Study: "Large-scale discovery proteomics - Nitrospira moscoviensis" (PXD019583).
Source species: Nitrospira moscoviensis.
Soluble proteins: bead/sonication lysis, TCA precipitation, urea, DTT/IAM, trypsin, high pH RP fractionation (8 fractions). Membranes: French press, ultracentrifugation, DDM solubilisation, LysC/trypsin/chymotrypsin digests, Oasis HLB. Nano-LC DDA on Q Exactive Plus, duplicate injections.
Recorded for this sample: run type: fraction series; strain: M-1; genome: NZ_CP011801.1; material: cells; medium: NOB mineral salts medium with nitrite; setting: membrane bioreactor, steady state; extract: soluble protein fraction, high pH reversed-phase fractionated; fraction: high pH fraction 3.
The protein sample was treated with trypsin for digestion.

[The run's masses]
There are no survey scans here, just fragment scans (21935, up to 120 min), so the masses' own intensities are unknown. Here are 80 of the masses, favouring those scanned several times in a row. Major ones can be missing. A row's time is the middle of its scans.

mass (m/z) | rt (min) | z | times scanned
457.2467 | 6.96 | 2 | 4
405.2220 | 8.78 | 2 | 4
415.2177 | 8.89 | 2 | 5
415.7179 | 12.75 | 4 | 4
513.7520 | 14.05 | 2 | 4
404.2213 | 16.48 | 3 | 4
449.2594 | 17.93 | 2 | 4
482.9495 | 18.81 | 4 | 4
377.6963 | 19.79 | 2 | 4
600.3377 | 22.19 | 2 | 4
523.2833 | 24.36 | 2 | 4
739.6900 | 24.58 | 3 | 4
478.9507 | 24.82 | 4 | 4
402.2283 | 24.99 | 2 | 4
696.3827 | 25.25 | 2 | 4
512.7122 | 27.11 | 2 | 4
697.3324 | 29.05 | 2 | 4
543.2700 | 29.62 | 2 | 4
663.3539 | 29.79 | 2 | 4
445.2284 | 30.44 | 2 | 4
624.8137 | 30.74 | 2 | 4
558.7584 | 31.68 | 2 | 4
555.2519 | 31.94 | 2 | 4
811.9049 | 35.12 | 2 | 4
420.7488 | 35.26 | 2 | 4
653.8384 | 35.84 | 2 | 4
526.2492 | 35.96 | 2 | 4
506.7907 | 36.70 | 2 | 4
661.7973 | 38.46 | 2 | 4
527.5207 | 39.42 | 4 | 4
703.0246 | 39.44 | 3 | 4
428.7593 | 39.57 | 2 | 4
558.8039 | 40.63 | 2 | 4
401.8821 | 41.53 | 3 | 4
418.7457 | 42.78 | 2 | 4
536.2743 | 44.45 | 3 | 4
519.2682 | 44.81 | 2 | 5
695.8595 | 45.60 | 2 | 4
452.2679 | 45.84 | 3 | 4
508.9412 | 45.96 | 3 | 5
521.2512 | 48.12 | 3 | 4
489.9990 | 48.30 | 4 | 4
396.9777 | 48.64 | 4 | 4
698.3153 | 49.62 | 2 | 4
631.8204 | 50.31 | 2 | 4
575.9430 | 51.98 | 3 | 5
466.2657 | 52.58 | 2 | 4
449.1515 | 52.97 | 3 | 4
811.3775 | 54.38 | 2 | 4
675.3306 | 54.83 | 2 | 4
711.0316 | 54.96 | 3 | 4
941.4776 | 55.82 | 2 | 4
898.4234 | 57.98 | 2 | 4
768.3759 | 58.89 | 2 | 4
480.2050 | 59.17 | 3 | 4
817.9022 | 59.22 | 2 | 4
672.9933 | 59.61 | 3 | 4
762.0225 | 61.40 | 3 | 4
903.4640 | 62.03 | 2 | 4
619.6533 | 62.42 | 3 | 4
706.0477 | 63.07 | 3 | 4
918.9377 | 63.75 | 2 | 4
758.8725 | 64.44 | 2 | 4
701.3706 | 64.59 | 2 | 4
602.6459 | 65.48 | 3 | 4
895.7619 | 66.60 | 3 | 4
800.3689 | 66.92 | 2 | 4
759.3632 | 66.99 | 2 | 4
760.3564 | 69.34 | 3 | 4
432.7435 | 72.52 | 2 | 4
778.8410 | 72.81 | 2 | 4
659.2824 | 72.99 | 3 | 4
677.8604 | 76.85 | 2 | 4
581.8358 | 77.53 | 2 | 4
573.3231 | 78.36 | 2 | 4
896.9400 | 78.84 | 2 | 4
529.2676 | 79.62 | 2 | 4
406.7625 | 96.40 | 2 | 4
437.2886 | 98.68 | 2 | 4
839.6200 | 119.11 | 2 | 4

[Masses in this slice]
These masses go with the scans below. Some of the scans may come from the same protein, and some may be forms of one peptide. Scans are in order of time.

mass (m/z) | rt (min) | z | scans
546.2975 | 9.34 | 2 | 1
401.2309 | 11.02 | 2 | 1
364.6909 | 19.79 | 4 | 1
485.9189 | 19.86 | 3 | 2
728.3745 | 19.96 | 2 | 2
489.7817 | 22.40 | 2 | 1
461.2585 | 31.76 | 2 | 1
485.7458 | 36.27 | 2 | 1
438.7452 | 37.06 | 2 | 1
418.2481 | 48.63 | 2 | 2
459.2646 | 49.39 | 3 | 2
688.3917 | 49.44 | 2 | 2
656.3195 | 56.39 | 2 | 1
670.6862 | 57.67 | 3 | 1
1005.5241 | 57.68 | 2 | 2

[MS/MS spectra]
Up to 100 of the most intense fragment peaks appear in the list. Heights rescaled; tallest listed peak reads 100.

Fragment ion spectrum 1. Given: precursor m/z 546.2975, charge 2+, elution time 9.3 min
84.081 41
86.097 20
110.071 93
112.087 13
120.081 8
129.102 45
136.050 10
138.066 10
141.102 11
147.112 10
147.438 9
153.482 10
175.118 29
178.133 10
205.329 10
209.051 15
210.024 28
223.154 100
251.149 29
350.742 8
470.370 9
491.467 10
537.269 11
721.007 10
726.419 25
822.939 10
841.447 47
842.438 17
Matched peaks: 147.112 = y1, 726.419 = y7, 841.447 = y8, 251.149 = b2, 129.102 = y1-H2O, 223.154 = a2, 84.081 = immonium K-NH3, 86.097 = immonium L/I, 110.071 = immonium H, 112.087 = immonium R-NH3
First choice: HIDAPTRPGK
Estimated confidence: 90%
From: Putative Oligoendopeptidase F (NITMOv2_3603, A0A0K2GGB6)

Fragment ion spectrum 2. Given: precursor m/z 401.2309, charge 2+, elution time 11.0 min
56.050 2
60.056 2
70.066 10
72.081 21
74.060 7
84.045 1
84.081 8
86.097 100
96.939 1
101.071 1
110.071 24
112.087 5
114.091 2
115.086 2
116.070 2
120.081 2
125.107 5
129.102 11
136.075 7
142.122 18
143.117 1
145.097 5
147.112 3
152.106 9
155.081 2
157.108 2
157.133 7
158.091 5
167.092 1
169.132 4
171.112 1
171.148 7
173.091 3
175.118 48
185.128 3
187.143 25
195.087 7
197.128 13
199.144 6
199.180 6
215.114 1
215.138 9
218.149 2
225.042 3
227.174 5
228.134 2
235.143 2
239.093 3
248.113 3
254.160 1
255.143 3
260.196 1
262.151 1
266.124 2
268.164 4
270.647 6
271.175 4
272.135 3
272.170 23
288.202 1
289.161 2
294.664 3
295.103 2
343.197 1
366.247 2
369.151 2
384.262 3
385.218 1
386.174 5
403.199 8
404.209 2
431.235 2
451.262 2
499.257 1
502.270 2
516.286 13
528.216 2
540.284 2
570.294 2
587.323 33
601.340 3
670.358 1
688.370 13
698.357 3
Matched peaks: 175.118 = y1, 289.161 = y2, 403.199 = y3, 516.286 = y4, 587.323 = y5, 688.370 = y6, 215.138 = b2, 157.108 = y1-H2O, 158.091 = y1-NH3, 272.135 = y2-NH3, 386.174 = y3-NH3, 499.257 = y4-NH3, 570.294 = y5-NH3, 670.358 = y6-H2O, 197.128 = b2-H2O, 268.164 = b3-H2O, 187.143 = a2, 145.097 = internal TA-CO, 155.081 = internal TA-H2O, 157.133 = internal AL-CO, 173.091 = internal TA, 185.128 = internal AL, 228.134 = internal LN, 74.060 = immonium T, 86.097 = immonium L/I, 112.087 = immonium R-NH3
First choice: LTALNNR
Estimated confidence: 99%
From: Putative Oligoendopeptidase F (NITMOv2_3603, A0A0K2GGB6)

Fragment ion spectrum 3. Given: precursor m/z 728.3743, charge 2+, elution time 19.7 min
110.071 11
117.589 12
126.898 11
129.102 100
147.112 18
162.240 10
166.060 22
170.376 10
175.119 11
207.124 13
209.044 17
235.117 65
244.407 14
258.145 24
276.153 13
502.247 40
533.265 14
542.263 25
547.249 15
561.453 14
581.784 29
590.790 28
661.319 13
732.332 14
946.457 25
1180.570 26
Matched peaks: 147.112 = y1, 276.153 = y2, 502.247 = y4, 732.332 = y6, 946.457 = y8, 542.263 = y9²⁺, 1180.570 = y10, 590.790 = y10²⁺, 129.102 = y1-H2O, 258.145 = y2-H2O, 533.265 = y9-H2O²⁺, 581.784 = y10-H2O²⁺, 207.124 = internal PH-CO, 235.117 = internal PH, 110.071 = immonium H
First choice: FKPHTLTEPEEK
Estimated confidence: 99%
From: Putative Oligoendopeptidase F (NITMOv2_3603, A0A0K2GGB6)

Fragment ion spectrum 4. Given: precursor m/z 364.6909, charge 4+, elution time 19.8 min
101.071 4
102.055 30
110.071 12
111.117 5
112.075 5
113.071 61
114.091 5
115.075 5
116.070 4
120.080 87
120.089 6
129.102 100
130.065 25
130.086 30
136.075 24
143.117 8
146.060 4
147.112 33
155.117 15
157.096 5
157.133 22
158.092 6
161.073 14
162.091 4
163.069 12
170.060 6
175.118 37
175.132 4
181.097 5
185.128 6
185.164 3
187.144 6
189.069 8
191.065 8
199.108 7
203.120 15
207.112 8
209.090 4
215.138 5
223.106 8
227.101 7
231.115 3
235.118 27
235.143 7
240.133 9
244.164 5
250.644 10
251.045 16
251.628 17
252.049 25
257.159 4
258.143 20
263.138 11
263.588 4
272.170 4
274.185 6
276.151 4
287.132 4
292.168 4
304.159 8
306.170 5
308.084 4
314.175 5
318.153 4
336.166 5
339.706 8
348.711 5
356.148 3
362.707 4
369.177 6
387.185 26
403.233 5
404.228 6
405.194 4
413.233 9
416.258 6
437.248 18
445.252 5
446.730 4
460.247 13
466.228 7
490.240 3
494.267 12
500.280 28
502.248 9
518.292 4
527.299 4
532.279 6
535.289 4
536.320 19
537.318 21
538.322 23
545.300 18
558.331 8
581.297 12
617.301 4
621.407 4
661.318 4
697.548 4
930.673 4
Same neutral mass as scan 3, in a different charge state and at about the same time. The peaks in common include scan 3's y1, y2 and y4.
Matched peaks: 147.112 = y1, 276.151 = y2, 405.194 = y3, 502.248 = y4, 251.628 = y4²⁺, 306.170 = b5²⁺, 362.707 = b6²⁺, 413.233 = b7²⁺, 129.102 = y1-H2O, 130.086 = y1-NH3, 258.143 = y2-H2O, 387.185 = y3-H2O, 404.228 = b7-H2O²⁺, 318.153 = internal PHT-H2O, 336.166 = internal PHT, 102.055 = immonium E, 110.071 = immonium H, 120.080 = immonium F
First choice: FKPHTLTEPEEK
Estimated confidence: 99%
From: Putative Oligoendopeptidase F (NITMOv2_3603, A0A0K2GGB6)

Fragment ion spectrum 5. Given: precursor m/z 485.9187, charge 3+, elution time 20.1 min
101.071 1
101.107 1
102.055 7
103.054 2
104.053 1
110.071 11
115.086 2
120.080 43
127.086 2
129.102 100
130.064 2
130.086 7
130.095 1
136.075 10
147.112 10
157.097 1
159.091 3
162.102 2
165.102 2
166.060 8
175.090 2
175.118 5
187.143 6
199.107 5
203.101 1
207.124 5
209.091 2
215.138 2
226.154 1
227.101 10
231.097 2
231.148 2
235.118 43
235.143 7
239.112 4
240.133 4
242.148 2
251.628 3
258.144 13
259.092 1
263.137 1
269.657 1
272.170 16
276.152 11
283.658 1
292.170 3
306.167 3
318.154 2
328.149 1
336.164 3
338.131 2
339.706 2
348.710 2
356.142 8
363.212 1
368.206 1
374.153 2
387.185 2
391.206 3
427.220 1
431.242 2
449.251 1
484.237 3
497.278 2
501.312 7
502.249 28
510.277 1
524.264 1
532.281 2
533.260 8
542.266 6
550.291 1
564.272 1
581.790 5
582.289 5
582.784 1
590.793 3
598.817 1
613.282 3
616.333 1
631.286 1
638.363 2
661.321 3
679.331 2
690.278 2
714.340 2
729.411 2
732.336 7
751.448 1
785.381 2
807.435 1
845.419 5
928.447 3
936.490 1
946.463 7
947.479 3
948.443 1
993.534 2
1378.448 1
Same neutral mass as scan 3, in a different charge state and at about the same time. The peaks in common include that scan's y1, y2, y4, y6, y8 and y9²⁺.
Matched peaks: 147.112 = y1, 276.152 = y2, 203.101 = y3²⁺, 502.249 = y4, 251.628 = y4²⁺, 631.286 = y5, 732.336 = y6, 845.419 = y7, 946.463 = y8, 542.266 = y9²⁺, 510.277 = b4, 306.167 = b5²⁺, 590.793 = b10²⁺, 129.102 = y1-H2O, 130.086 = y1-NH3, 258.144 = y2-H2O, 387.185 = y3-H2O, 484.237 = y4-H2O, 613.282 = y5-H2O, 928.447 = y8-H2O, 533.260 = y9-H2O²⁺, 807.435 = b7-H2O, 936.490 = b8-H2O, 581.790 = b10-H2O²⁺, 582.289 = b10-NH3²⁺, 318.154 = internal PHT-H2O, 328.149 = internal TEP, 336.164 = internal PHT, 338.131 = internal EPE-H2O, 356.142 = internal EPE, 363.212 = internal KPH, 449.251 = internal PHTL, 550.291 = internal PHTLT, 679.331 = internal PHTLTE, 101.107 = immonium K, 102.055 = immonium E, 110.071 = immonium H, 120.080 = immonium F
First choice: FKPHTLTEPEEK
Estimated confidence: 99%
From: Putative Oligoendopeptidase F (NITMOv2_3603, A0A0K2GGB6)

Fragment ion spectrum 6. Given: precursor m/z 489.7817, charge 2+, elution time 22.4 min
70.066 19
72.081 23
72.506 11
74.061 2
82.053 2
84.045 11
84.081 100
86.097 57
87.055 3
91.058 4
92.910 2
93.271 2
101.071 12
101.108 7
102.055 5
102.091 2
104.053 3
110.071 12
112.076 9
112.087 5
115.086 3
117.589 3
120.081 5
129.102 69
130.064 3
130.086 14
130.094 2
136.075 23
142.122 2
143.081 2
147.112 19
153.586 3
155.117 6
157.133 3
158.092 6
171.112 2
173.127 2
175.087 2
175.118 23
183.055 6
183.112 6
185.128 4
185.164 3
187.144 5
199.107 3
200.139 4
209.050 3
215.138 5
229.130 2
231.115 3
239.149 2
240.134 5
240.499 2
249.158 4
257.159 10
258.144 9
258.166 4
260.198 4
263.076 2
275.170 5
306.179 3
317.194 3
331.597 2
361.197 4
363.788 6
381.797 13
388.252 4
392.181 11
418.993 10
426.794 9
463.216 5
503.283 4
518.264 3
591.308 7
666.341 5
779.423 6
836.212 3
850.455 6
Matched peaks: 147.112 = y1, 275.170 = y2, 388.252 = y3, 503.283 = y4, 666.341 = y5, 779.423 = y6, 850.455 = y7, 200.139 = b2, 591.308 = b5, 129.102 = y1-H2O, 130.086 = y1-NH3, 257.159 = y2-H2O, 258.144 = y2-NH3, 183.112 = b2-NH3, 101.108 = a1, 392.181 = internal LYD, 463.216 = internal ALYD, 84.045 = immonium Q-NH3, 84.081 = immonium K-NH3, 86.097 = immonium L/I, 101.071 = immonium Q, 136.075 = immonium Y
First choice: KALYDIQK
Estimated confidence: 99%
From: Ferredoxin (NITMOv2_0694, A0A0K2G870)

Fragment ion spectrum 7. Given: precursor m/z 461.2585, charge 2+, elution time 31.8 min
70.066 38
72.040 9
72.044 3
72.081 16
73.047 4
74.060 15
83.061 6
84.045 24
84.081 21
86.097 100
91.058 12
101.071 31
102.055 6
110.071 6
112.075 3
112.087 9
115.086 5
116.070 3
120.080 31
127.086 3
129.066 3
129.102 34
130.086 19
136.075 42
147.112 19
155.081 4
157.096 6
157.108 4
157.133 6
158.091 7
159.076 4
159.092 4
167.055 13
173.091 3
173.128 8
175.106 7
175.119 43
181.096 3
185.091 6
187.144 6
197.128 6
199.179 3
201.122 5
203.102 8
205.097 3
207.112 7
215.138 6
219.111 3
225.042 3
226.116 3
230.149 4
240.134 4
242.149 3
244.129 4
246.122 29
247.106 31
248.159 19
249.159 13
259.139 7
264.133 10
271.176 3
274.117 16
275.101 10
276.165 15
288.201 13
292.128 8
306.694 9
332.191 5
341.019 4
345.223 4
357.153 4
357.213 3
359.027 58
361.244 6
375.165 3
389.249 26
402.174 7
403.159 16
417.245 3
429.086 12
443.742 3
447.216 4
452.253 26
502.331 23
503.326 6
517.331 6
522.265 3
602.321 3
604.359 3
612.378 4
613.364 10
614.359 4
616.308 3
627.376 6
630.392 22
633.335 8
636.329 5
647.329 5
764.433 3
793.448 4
Matched peaks: 175.119 = y1, 276.165 = y2, 389.249 = y3, 502.331 = y4, 630.392 = y5, 793.448 = y6, 292.128 = b2, 157.108 = y1-H2O, 158.091 = y1-NH3, 259.139 = y2-NH3, 612.378 = y5-H2O, 613.364 = y5-NH3, 306.694 = y5-H2O²⁺, 274.117 = b2-H2O, 275.101 = b2-NH3, 402.174 = b3-H2O, 403.159 = b3-NH3, 101.071 = a1, 264.133 = a2, 452.253 = precursor-H2O²⁺, 74.060 = immonium T, 84.045 = immonium Q-NH3, 86.097 = immonium L/I, 112.087 = immonium R-NH3, 136.075 = immonium Y
First choice: QYQILTR
Estimated confidence: 99%
From: Type I restriction enzyme endonuclease subunit (NITMOv2_1464, A0A0K2GA96)

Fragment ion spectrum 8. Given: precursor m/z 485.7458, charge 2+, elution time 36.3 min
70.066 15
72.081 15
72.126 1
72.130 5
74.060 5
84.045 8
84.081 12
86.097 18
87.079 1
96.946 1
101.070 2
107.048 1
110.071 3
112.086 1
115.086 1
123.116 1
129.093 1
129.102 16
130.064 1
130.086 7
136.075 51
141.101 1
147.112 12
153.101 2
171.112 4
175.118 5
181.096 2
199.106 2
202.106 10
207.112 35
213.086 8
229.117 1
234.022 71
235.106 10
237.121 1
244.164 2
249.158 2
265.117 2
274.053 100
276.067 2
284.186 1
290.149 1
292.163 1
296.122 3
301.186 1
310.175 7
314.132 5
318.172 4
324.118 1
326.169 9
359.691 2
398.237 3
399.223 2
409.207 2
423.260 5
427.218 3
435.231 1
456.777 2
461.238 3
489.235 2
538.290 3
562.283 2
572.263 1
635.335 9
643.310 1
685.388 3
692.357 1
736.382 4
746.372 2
Matched peaks: 147.112 = y1, 310.175 = y2, 423.260 = y3, 538.290 = y4, 635.335 = y5, 318.172 = y5²⁺, 736.382 = y6, 235.106 = b2, 129.102 = y1-H2O, 130.086 = y1-NH3, 292.163 = y2-H2O, 359.691 = y6-H2O²⁺, 643.310 = b6-H2O, 207.112 = a2, 296.122 = internal TPD-H2O, 314.132 = internal TPD, 326.169 = internal PDL, 427.218 = internal TPDL, 489.235 = internal PDLY, 70.066 = immonium P, 74.060 = immonium T, 84.081 = immonium K-NH3, 86.097 = immonium L/I, 136.075 = immonium Y
First choice: AYTPDLYK
Estimated confidence: 99%
From: Type I restriction enzyme endonuclease subunit (NITMOv2_1464, A0A0K2GA96)

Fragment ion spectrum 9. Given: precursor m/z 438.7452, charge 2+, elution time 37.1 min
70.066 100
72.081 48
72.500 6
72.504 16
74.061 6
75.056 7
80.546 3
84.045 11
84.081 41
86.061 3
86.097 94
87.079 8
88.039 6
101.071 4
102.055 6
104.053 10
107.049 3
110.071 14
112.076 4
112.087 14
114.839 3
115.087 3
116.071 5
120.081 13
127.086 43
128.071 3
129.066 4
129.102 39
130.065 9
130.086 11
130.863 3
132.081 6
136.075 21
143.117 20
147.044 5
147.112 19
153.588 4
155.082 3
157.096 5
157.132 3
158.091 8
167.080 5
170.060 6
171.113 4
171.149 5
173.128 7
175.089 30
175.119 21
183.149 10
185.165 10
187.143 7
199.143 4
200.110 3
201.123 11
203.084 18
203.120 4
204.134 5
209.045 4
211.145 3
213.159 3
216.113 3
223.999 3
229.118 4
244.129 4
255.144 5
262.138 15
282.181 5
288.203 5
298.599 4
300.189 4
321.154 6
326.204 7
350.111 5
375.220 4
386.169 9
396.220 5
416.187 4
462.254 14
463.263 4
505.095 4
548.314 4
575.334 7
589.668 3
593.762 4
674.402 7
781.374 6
Matched peaks: 147.112 = y1, 262.138 = y2, 375.220 = y3, 462.254 = y4, 575.334 = y5, 674.402 = y6, 203.084 = b2, 129.102 = y1-H2O, 130.086 = y1-NH3, 244.129 = y2-H2O, 175.089 = a2, 282.181 = internal VIS-H2O, 300.189 = internal VIS, 72.081 = immonium V, 84.081 = immonium K-NH3, 86.097 = immonium L/I, 88.039 = immonium D, 104.053 = immonium M
First choice: AMVISIDK
Estimated confidence: 99%
From: Type I restriction enzyme endonuclease subunit (NITMOv2_1464, A0A0K2GA96)

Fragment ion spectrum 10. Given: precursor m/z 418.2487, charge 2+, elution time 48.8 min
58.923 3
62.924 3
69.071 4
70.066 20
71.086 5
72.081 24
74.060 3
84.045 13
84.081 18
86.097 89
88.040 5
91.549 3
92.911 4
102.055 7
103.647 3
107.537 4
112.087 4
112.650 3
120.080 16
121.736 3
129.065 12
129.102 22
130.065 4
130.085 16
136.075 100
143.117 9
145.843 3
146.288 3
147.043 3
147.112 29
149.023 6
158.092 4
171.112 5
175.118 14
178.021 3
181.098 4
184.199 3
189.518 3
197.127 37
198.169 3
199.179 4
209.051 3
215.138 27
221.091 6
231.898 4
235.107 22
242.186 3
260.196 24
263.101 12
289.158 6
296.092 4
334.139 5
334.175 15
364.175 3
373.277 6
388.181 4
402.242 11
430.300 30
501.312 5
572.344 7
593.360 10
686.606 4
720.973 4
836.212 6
Matched peaks: 147.112 = y1, 260.196 = y2, 373.277 = y3, 430.300 = y4, 593.360 = y5, 129.102 = y1-H2O, 130.085 = y1-NH3, 242.186 = y2-H2O, 388.181 = b3-H2O, 102.055 = a1, 215.138 = a2, 143.117 = internal GL-CO, 171.112 = internal GL, 221.091 = internal YG, 334.175 = internal IYG, 84.045 = immonium E-H2O, 84.081 = immonium K-NH3, 86.097 = immonium L/I, 136.075 = immonium Y
First choice: EIYGLLK
Estimated confidence: 99%
From: Type I restriction enzyme endonuclease subunit (NITMOv2_1464, A0A0K2GA96)

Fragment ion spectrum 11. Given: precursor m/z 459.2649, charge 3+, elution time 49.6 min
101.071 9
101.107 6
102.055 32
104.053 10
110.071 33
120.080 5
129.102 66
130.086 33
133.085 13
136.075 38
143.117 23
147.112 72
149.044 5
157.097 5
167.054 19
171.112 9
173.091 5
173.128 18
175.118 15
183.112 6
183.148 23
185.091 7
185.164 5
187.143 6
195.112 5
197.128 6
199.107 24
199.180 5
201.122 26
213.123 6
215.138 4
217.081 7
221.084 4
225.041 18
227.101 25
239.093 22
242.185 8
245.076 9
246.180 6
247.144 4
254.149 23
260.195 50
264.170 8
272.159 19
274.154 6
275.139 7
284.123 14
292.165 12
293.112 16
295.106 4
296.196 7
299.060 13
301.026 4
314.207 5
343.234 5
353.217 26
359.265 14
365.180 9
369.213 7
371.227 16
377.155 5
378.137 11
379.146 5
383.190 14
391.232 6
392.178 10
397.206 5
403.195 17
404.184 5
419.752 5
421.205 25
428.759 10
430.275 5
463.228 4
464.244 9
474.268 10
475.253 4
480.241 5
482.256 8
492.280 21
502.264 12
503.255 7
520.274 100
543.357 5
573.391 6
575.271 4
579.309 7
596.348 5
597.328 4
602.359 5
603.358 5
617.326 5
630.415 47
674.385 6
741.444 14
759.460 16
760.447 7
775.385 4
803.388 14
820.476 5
Matched peaks: 147.112 = y1, 260.195 = y2, 359.265 = y3, 573.391 = y5, 630.415 = y6, 759.460 = y7, 428.759 = y8²⁺, 292.165 = b2, 421.205 = b3, 520.274 = b4, 617.326 = b5, 803.388 = b7, 129.102 = y1-H2O, 130.086 = y1-NH3, 242.185 = y2-H2O, 741.444 = y7-H2O, 371.227 = y7-H2O²⁺, 419.752 = y8-H2O²⁺, 274.154 = b2-H2O, 275.139 = b2-NH3, 403.195 = b3-H2O, 404.184 = b3-NH3, 502.264 = b4-H2O, 101.107 = a1, 264.170 = a2, 492.280 = a4, 143.117 = internal GI-CO, 171.112 = internal GI, 173.128 = internal TV-CO, 183.112 = internal TV-H2O, 187.143 = internal IT-CO, 197.128 = internal VP, 199.107 = internal PE-CO, 201.122 = internal TV, 215.138 = internal IT, 227.101 = internal PE, 254.149 = internal GIT-H2O, 272.159 = internal GIT, 284.123 = internal PEG, 293.112 = internal YE, 296.196 = internal ITV-H2O, 314.207 = internal ITV, 383.190 = internal VPEG, 392.178 = internal YEV, 397.206 = internal PEGI, 102.055 = immonium E, 136.075 = immonium Y
First choice: KYEVPEGITVIK
Estimated confidence: 99%
From: Ferredoxin (NITMOv2_0694, A0A0K2G870)

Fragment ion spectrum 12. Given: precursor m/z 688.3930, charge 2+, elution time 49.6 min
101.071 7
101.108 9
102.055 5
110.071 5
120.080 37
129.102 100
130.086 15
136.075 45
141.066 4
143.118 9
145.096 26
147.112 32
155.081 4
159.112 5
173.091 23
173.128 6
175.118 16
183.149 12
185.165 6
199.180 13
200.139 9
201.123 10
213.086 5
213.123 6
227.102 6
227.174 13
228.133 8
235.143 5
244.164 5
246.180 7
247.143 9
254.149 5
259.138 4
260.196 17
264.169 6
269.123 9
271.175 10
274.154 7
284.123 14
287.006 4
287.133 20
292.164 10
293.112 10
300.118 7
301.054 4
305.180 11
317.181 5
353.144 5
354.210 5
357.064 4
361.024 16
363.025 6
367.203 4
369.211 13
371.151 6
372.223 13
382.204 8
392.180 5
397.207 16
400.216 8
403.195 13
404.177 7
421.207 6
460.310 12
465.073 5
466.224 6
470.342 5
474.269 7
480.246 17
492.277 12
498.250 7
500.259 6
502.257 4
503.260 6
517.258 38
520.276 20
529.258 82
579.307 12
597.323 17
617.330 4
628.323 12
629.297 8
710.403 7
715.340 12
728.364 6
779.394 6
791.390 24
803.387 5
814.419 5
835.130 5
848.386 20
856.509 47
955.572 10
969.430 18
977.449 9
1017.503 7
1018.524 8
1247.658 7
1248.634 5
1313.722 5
The same neutral mass as scan 11, in a different charge state and at about the same time. The peaks in common include scan 11's b2, b3, b4, b5, b7, y1 and y2.
Matched peaks: 147.112 = y1, 260.196 = y2, 460.310 = y4, 856.509 = y8, 955.572 = y9, 292.164 = b2, 421.207 = b3, 520.276 = b4, 617.330 = b5, 803.387 = b7, 129.102 = y1-H2O, 130.086 = y1-NH3, 274.154 = b2-H2O, 403.195 = b3-H2O, 404.177 = b3-NH3, 502.257 = b4-H2O, 728.364 = b6-H2O, 500.259 = b9-H2O²⁺, 101.108 = a1, 264.169 = a2, 492.277 = a4, 284.123 = internal PEG, 392.180 = internal YEV, 397.207 = internal PEGI, 498.250 = internal PEGIT, 597.323 = internal PEGITV, 102.055 = immonium E, 136.075 = immonium Y
First choice: KYEVPEGITVIK
Estimated confidence: 99%
From: Ferredoxin (NITMOv2_0694, A0A0K2G870)

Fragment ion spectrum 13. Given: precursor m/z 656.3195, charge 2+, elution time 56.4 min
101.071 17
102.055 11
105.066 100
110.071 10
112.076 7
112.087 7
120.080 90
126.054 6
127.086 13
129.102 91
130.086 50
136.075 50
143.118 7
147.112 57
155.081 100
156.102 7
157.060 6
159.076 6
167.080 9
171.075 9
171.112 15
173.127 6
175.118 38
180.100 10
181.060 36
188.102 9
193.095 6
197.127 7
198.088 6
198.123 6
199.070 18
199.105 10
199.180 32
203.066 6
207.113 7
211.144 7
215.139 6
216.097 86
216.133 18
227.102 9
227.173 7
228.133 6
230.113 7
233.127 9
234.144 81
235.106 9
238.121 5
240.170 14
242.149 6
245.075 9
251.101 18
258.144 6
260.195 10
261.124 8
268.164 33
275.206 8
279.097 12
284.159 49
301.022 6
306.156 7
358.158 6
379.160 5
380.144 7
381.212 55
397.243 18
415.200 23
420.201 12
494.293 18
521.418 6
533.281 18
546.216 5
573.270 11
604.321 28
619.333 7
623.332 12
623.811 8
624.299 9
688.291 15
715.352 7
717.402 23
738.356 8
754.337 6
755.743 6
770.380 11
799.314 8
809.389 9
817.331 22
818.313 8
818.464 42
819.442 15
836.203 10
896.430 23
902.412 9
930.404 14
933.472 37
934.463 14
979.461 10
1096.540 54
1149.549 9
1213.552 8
Matched peaks: 175.118 = y1, 306.156 = y2, 420.201 = y3, 533.281 = y4, 604.321 = y5, 717.402 = y6, 818.464 = y7, 933.472 = y8, 1096.540 = y9, 216.097 = b2, 379.160 = b3, 198.088 = b2-H2O, 199.070 = b2-NH3, 188.102 = a2, 380.144 = internal YDT, 101.071 = immonium Q, 112.087 = immonium R-NH3, 136.075 = immonium Y
First choice: SQYDTLALNMR
Estimated confidence: 99%
From: Type I restriction enzyme endonuclease subunit (NITMOv2_1464, A0A0K2GA96)

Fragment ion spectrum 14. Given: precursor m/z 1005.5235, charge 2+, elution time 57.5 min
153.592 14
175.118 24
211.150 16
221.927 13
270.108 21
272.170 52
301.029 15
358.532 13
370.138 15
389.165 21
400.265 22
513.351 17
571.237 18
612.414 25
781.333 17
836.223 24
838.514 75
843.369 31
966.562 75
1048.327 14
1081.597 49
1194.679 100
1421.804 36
Matched peaks: 175.118 = y1, 272.170 = y2, 400.265 = y3, 513.351 = y4, 612.414 = y5, 838.514 = y7, 966.562 = y8, 1081.597 = y9, 1194.679 = y10, 1421.804 = y12, 389.165 = b4, 270.108 = b3-H2O, 571.237 = b6-H2O
First choice: ATDTAENIIDQPEVLKPR
Estimated confidence: 99%
From: Ferredoxin (NITMOv2_0694, A0A0K2G870)

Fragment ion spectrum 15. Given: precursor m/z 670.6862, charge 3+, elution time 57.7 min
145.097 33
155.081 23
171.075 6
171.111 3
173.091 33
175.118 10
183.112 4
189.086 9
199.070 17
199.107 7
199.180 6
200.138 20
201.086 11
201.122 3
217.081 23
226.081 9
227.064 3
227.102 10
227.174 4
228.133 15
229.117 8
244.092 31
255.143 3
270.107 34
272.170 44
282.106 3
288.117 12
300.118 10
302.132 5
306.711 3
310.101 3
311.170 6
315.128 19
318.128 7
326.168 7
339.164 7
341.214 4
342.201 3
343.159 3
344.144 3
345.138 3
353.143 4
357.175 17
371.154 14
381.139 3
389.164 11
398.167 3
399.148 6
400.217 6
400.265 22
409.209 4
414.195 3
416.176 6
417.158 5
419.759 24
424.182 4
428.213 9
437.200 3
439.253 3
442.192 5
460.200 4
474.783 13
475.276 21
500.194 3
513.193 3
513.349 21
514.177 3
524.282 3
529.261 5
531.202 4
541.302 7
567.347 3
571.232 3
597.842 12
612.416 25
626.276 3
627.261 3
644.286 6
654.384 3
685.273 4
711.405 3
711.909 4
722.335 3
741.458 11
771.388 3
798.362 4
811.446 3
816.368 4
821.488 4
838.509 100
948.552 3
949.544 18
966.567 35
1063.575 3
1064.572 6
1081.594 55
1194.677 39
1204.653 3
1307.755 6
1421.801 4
The same neutral mass as scan 14, in a different charge state and at about the same time. Shared peaks include scan 14's y3, y4, y5, y7, y8, y9, y10 and y12.
Matched peaks: 175.118 = y1, 272.170 = y2, 400.265 = y3, 513.349 = y4, 612.416 = y5, 306.711 = y5²⁺, 741.458 = y6, 838.509 = y7, 419.759 = y7²⁺, 966.567 = y8, 1081.594 = y9, 541.302 = y9²⁺, 1194.677 = y10, 597.842 = y10²⁺, 1307.755 = y11, 654.384 = y11²⁺, 1421.801 = y12, 711.405 = y12²⁺, 811.446 = y14²⁺, 173.091 = b2, 288.117 = b3, 389.164 = b4, 460.200 = b5, 816.368 = b8, 255.143 = y2-NH3, 821.488 = y7-NH3, 948.552 = y8-H2O, 949.544 = y8-NH3, 474.783 = y8-H2O²⁺, 475.276 = y8-NH3²⁺, 1063.575 = y9-H2O, 1064.572 = y9-NH3, 155.081 = b2-H2O, 270.107 = b3-H2O, 371.154 = b4-H2O, 442.192 = b5-H2O, 571.232 = b6-H2O, 685.273 = b7-H2O, 798.362 = b8-H2O, 145.097 = a2, 189.086 = internal TD-CO, 199.070 = internal TD-H2O, 199.107 = internal PE-CO, 199.180 = internal II-CO, 200.138 = internal NI-CO, 201.086 = internal AE, 201.122 = internal ID-CO, 217.081 = internal TD, 226.081 = internal EN-H2O, 227.102 = internal PE, 227.174 = internal II, 228.133 = internal NI, 229.117 = internal ID, 244.092 = internal EN, 300.118 = internal TDT-H2O, 302.132 = internal TAE, 315.128 = internal AEN, 318.128 = internal TDT, 326.168 = internal PEV, 339.164 = internal ENI-H2O, 341.214 = internal NII, 342.201 = internal IID, 357.175 = internal ENI, 416.176 = internal TAEN, 417.158 = internal DTAE, 428.213 = internal AENI, 439.253 = internal PEVL, 567.347 = internal PEVLK, 711.909 = y12²⁺ iso1
First choice: ATDTAENIIDQPEVLKPR
Estimated confidence: 99%
From: Ferredoxin (NITMOv2_0694, A0A0K2G870)

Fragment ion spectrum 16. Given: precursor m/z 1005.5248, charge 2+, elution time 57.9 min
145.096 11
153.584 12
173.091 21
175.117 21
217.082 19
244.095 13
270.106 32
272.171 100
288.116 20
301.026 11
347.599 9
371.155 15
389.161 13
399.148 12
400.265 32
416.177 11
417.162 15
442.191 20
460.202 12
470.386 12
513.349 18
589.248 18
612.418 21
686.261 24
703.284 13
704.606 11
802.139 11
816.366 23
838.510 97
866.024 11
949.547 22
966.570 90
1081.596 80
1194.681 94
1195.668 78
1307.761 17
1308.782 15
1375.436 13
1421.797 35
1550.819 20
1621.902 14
The same neutral mass as scan 15, at another charge and at about the same time. Shared peaks include scan 15's y4, y5, y7, y8, y9, y10, y11 and y12.
Matched peaks: 175.117 = y1, 272.171 = y2, 400.265 = y3, 513.349 = y4, 612.418 = y5, 838.510 = y7, 966.570 = y8, 1081.596 = y9, 1194.681 = y10, 1307.761 = y11, 1421.797 = y12, 1621.902 = y14, 173.091 = b2, 288.116 = b3, 389.161 = b4, 460.202 = b5, 589.248 = b6, 703.284 = b7, 816.366 = b8, 949.547 = y8-NH3, 270.106 = b3-H2O, 371.155 = b4-H2O, 442.191 = b5-H2O, 686.261 = b7-NH3, 145.096 = a2, 217.082 = internal TD, 416.177 = internal TAEN, 417.162 = internal DTAE
First choice: ATDTAENIIDQPEVLKPR
Estimated confidence: 99%
From: Ferredoxin (NITMOv2_0694, A0A0K2G870)

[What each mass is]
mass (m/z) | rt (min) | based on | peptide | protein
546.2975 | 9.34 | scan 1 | HIDAPTRPGK | Putative Oligoendopeptidase F (A0A0K2GGB6)
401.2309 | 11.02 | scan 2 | LTALNNR | Putative Oligoendopeptidase F (A0A0K2GGB6)
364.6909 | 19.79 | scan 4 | FKPHTLTEPEEK | Putative Oligoendopeptidase F (A0A0K2GGB6)
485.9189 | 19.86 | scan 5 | FKPHTLTEPEEK | Putative Oligoendopeptidase F (A0A0K2GGB6)
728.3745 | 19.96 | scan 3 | FKPHTLTEPEEK | Putative Oligoendopeptidase F (A0A0K2GGB6)
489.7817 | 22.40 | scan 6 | KALYDIQK | Ferredoxin (A0A0K2G870)
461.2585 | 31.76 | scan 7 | QYQILTR | Type I restriction enzyme endonuclease subunit (A0A0K2GA96)
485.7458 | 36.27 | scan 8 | AYTPDLYK | Type I restriction enzyme endonuclease subunit (A0A0K2GA96)
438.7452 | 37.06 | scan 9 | AMVISIDK | Type I restriction enzyme endonuclease subunit (A0A0K2GA96)
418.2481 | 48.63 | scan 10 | EIYGLLK | Type I restriction enzyme endonuclease subunit (A0A0K2GA96)
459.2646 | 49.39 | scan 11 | KYEVPEGITVIK | Ferredoxin (A0A0K2G870)
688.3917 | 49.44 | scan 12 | KYEVPEGITVIK | Ferredoxin (A0A0K2G870)
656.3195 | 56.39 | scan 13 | SQYDTLALNMR | Type I restriction enzyme endonuclease subunit (A0A0K2GA96)
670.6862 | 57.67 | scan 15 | ATDTAENIIDQPEVLKPR | Ferredoxin (A0A0K2G870)
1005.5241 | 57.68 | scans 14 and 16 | ATDTAENIIDQPEVLKPR | Ferredoxin (A0A0K2G870)

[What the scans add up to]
- Scans 1, 2, 3, 4 and 5: 3 peptides of Putative Oligoendopeptidase F (NITMOv2_3603, A0A0K2GGB6). These scans cover residues 112-118, 154-165 and 354-363 of its 603 residues.
- Scans 6, 11, 12, 14, 15 and 16: 3 peptides of Ferredoxin (NITMOv2_0694, A0A0K2G870). These scans cover residues 2-19, 29-40 and 101-108 of its 237 residues.
- Scans 7, 8, 9, 10 and 13: 5 peptides of Type I restriction enzyme endonuclease subunit (NITMOv2_1464, A0A0K2GA96). These scans cover residues 92-98, 404-414, 506-512, 536-543 and 1025-1032 of its 1060 residues.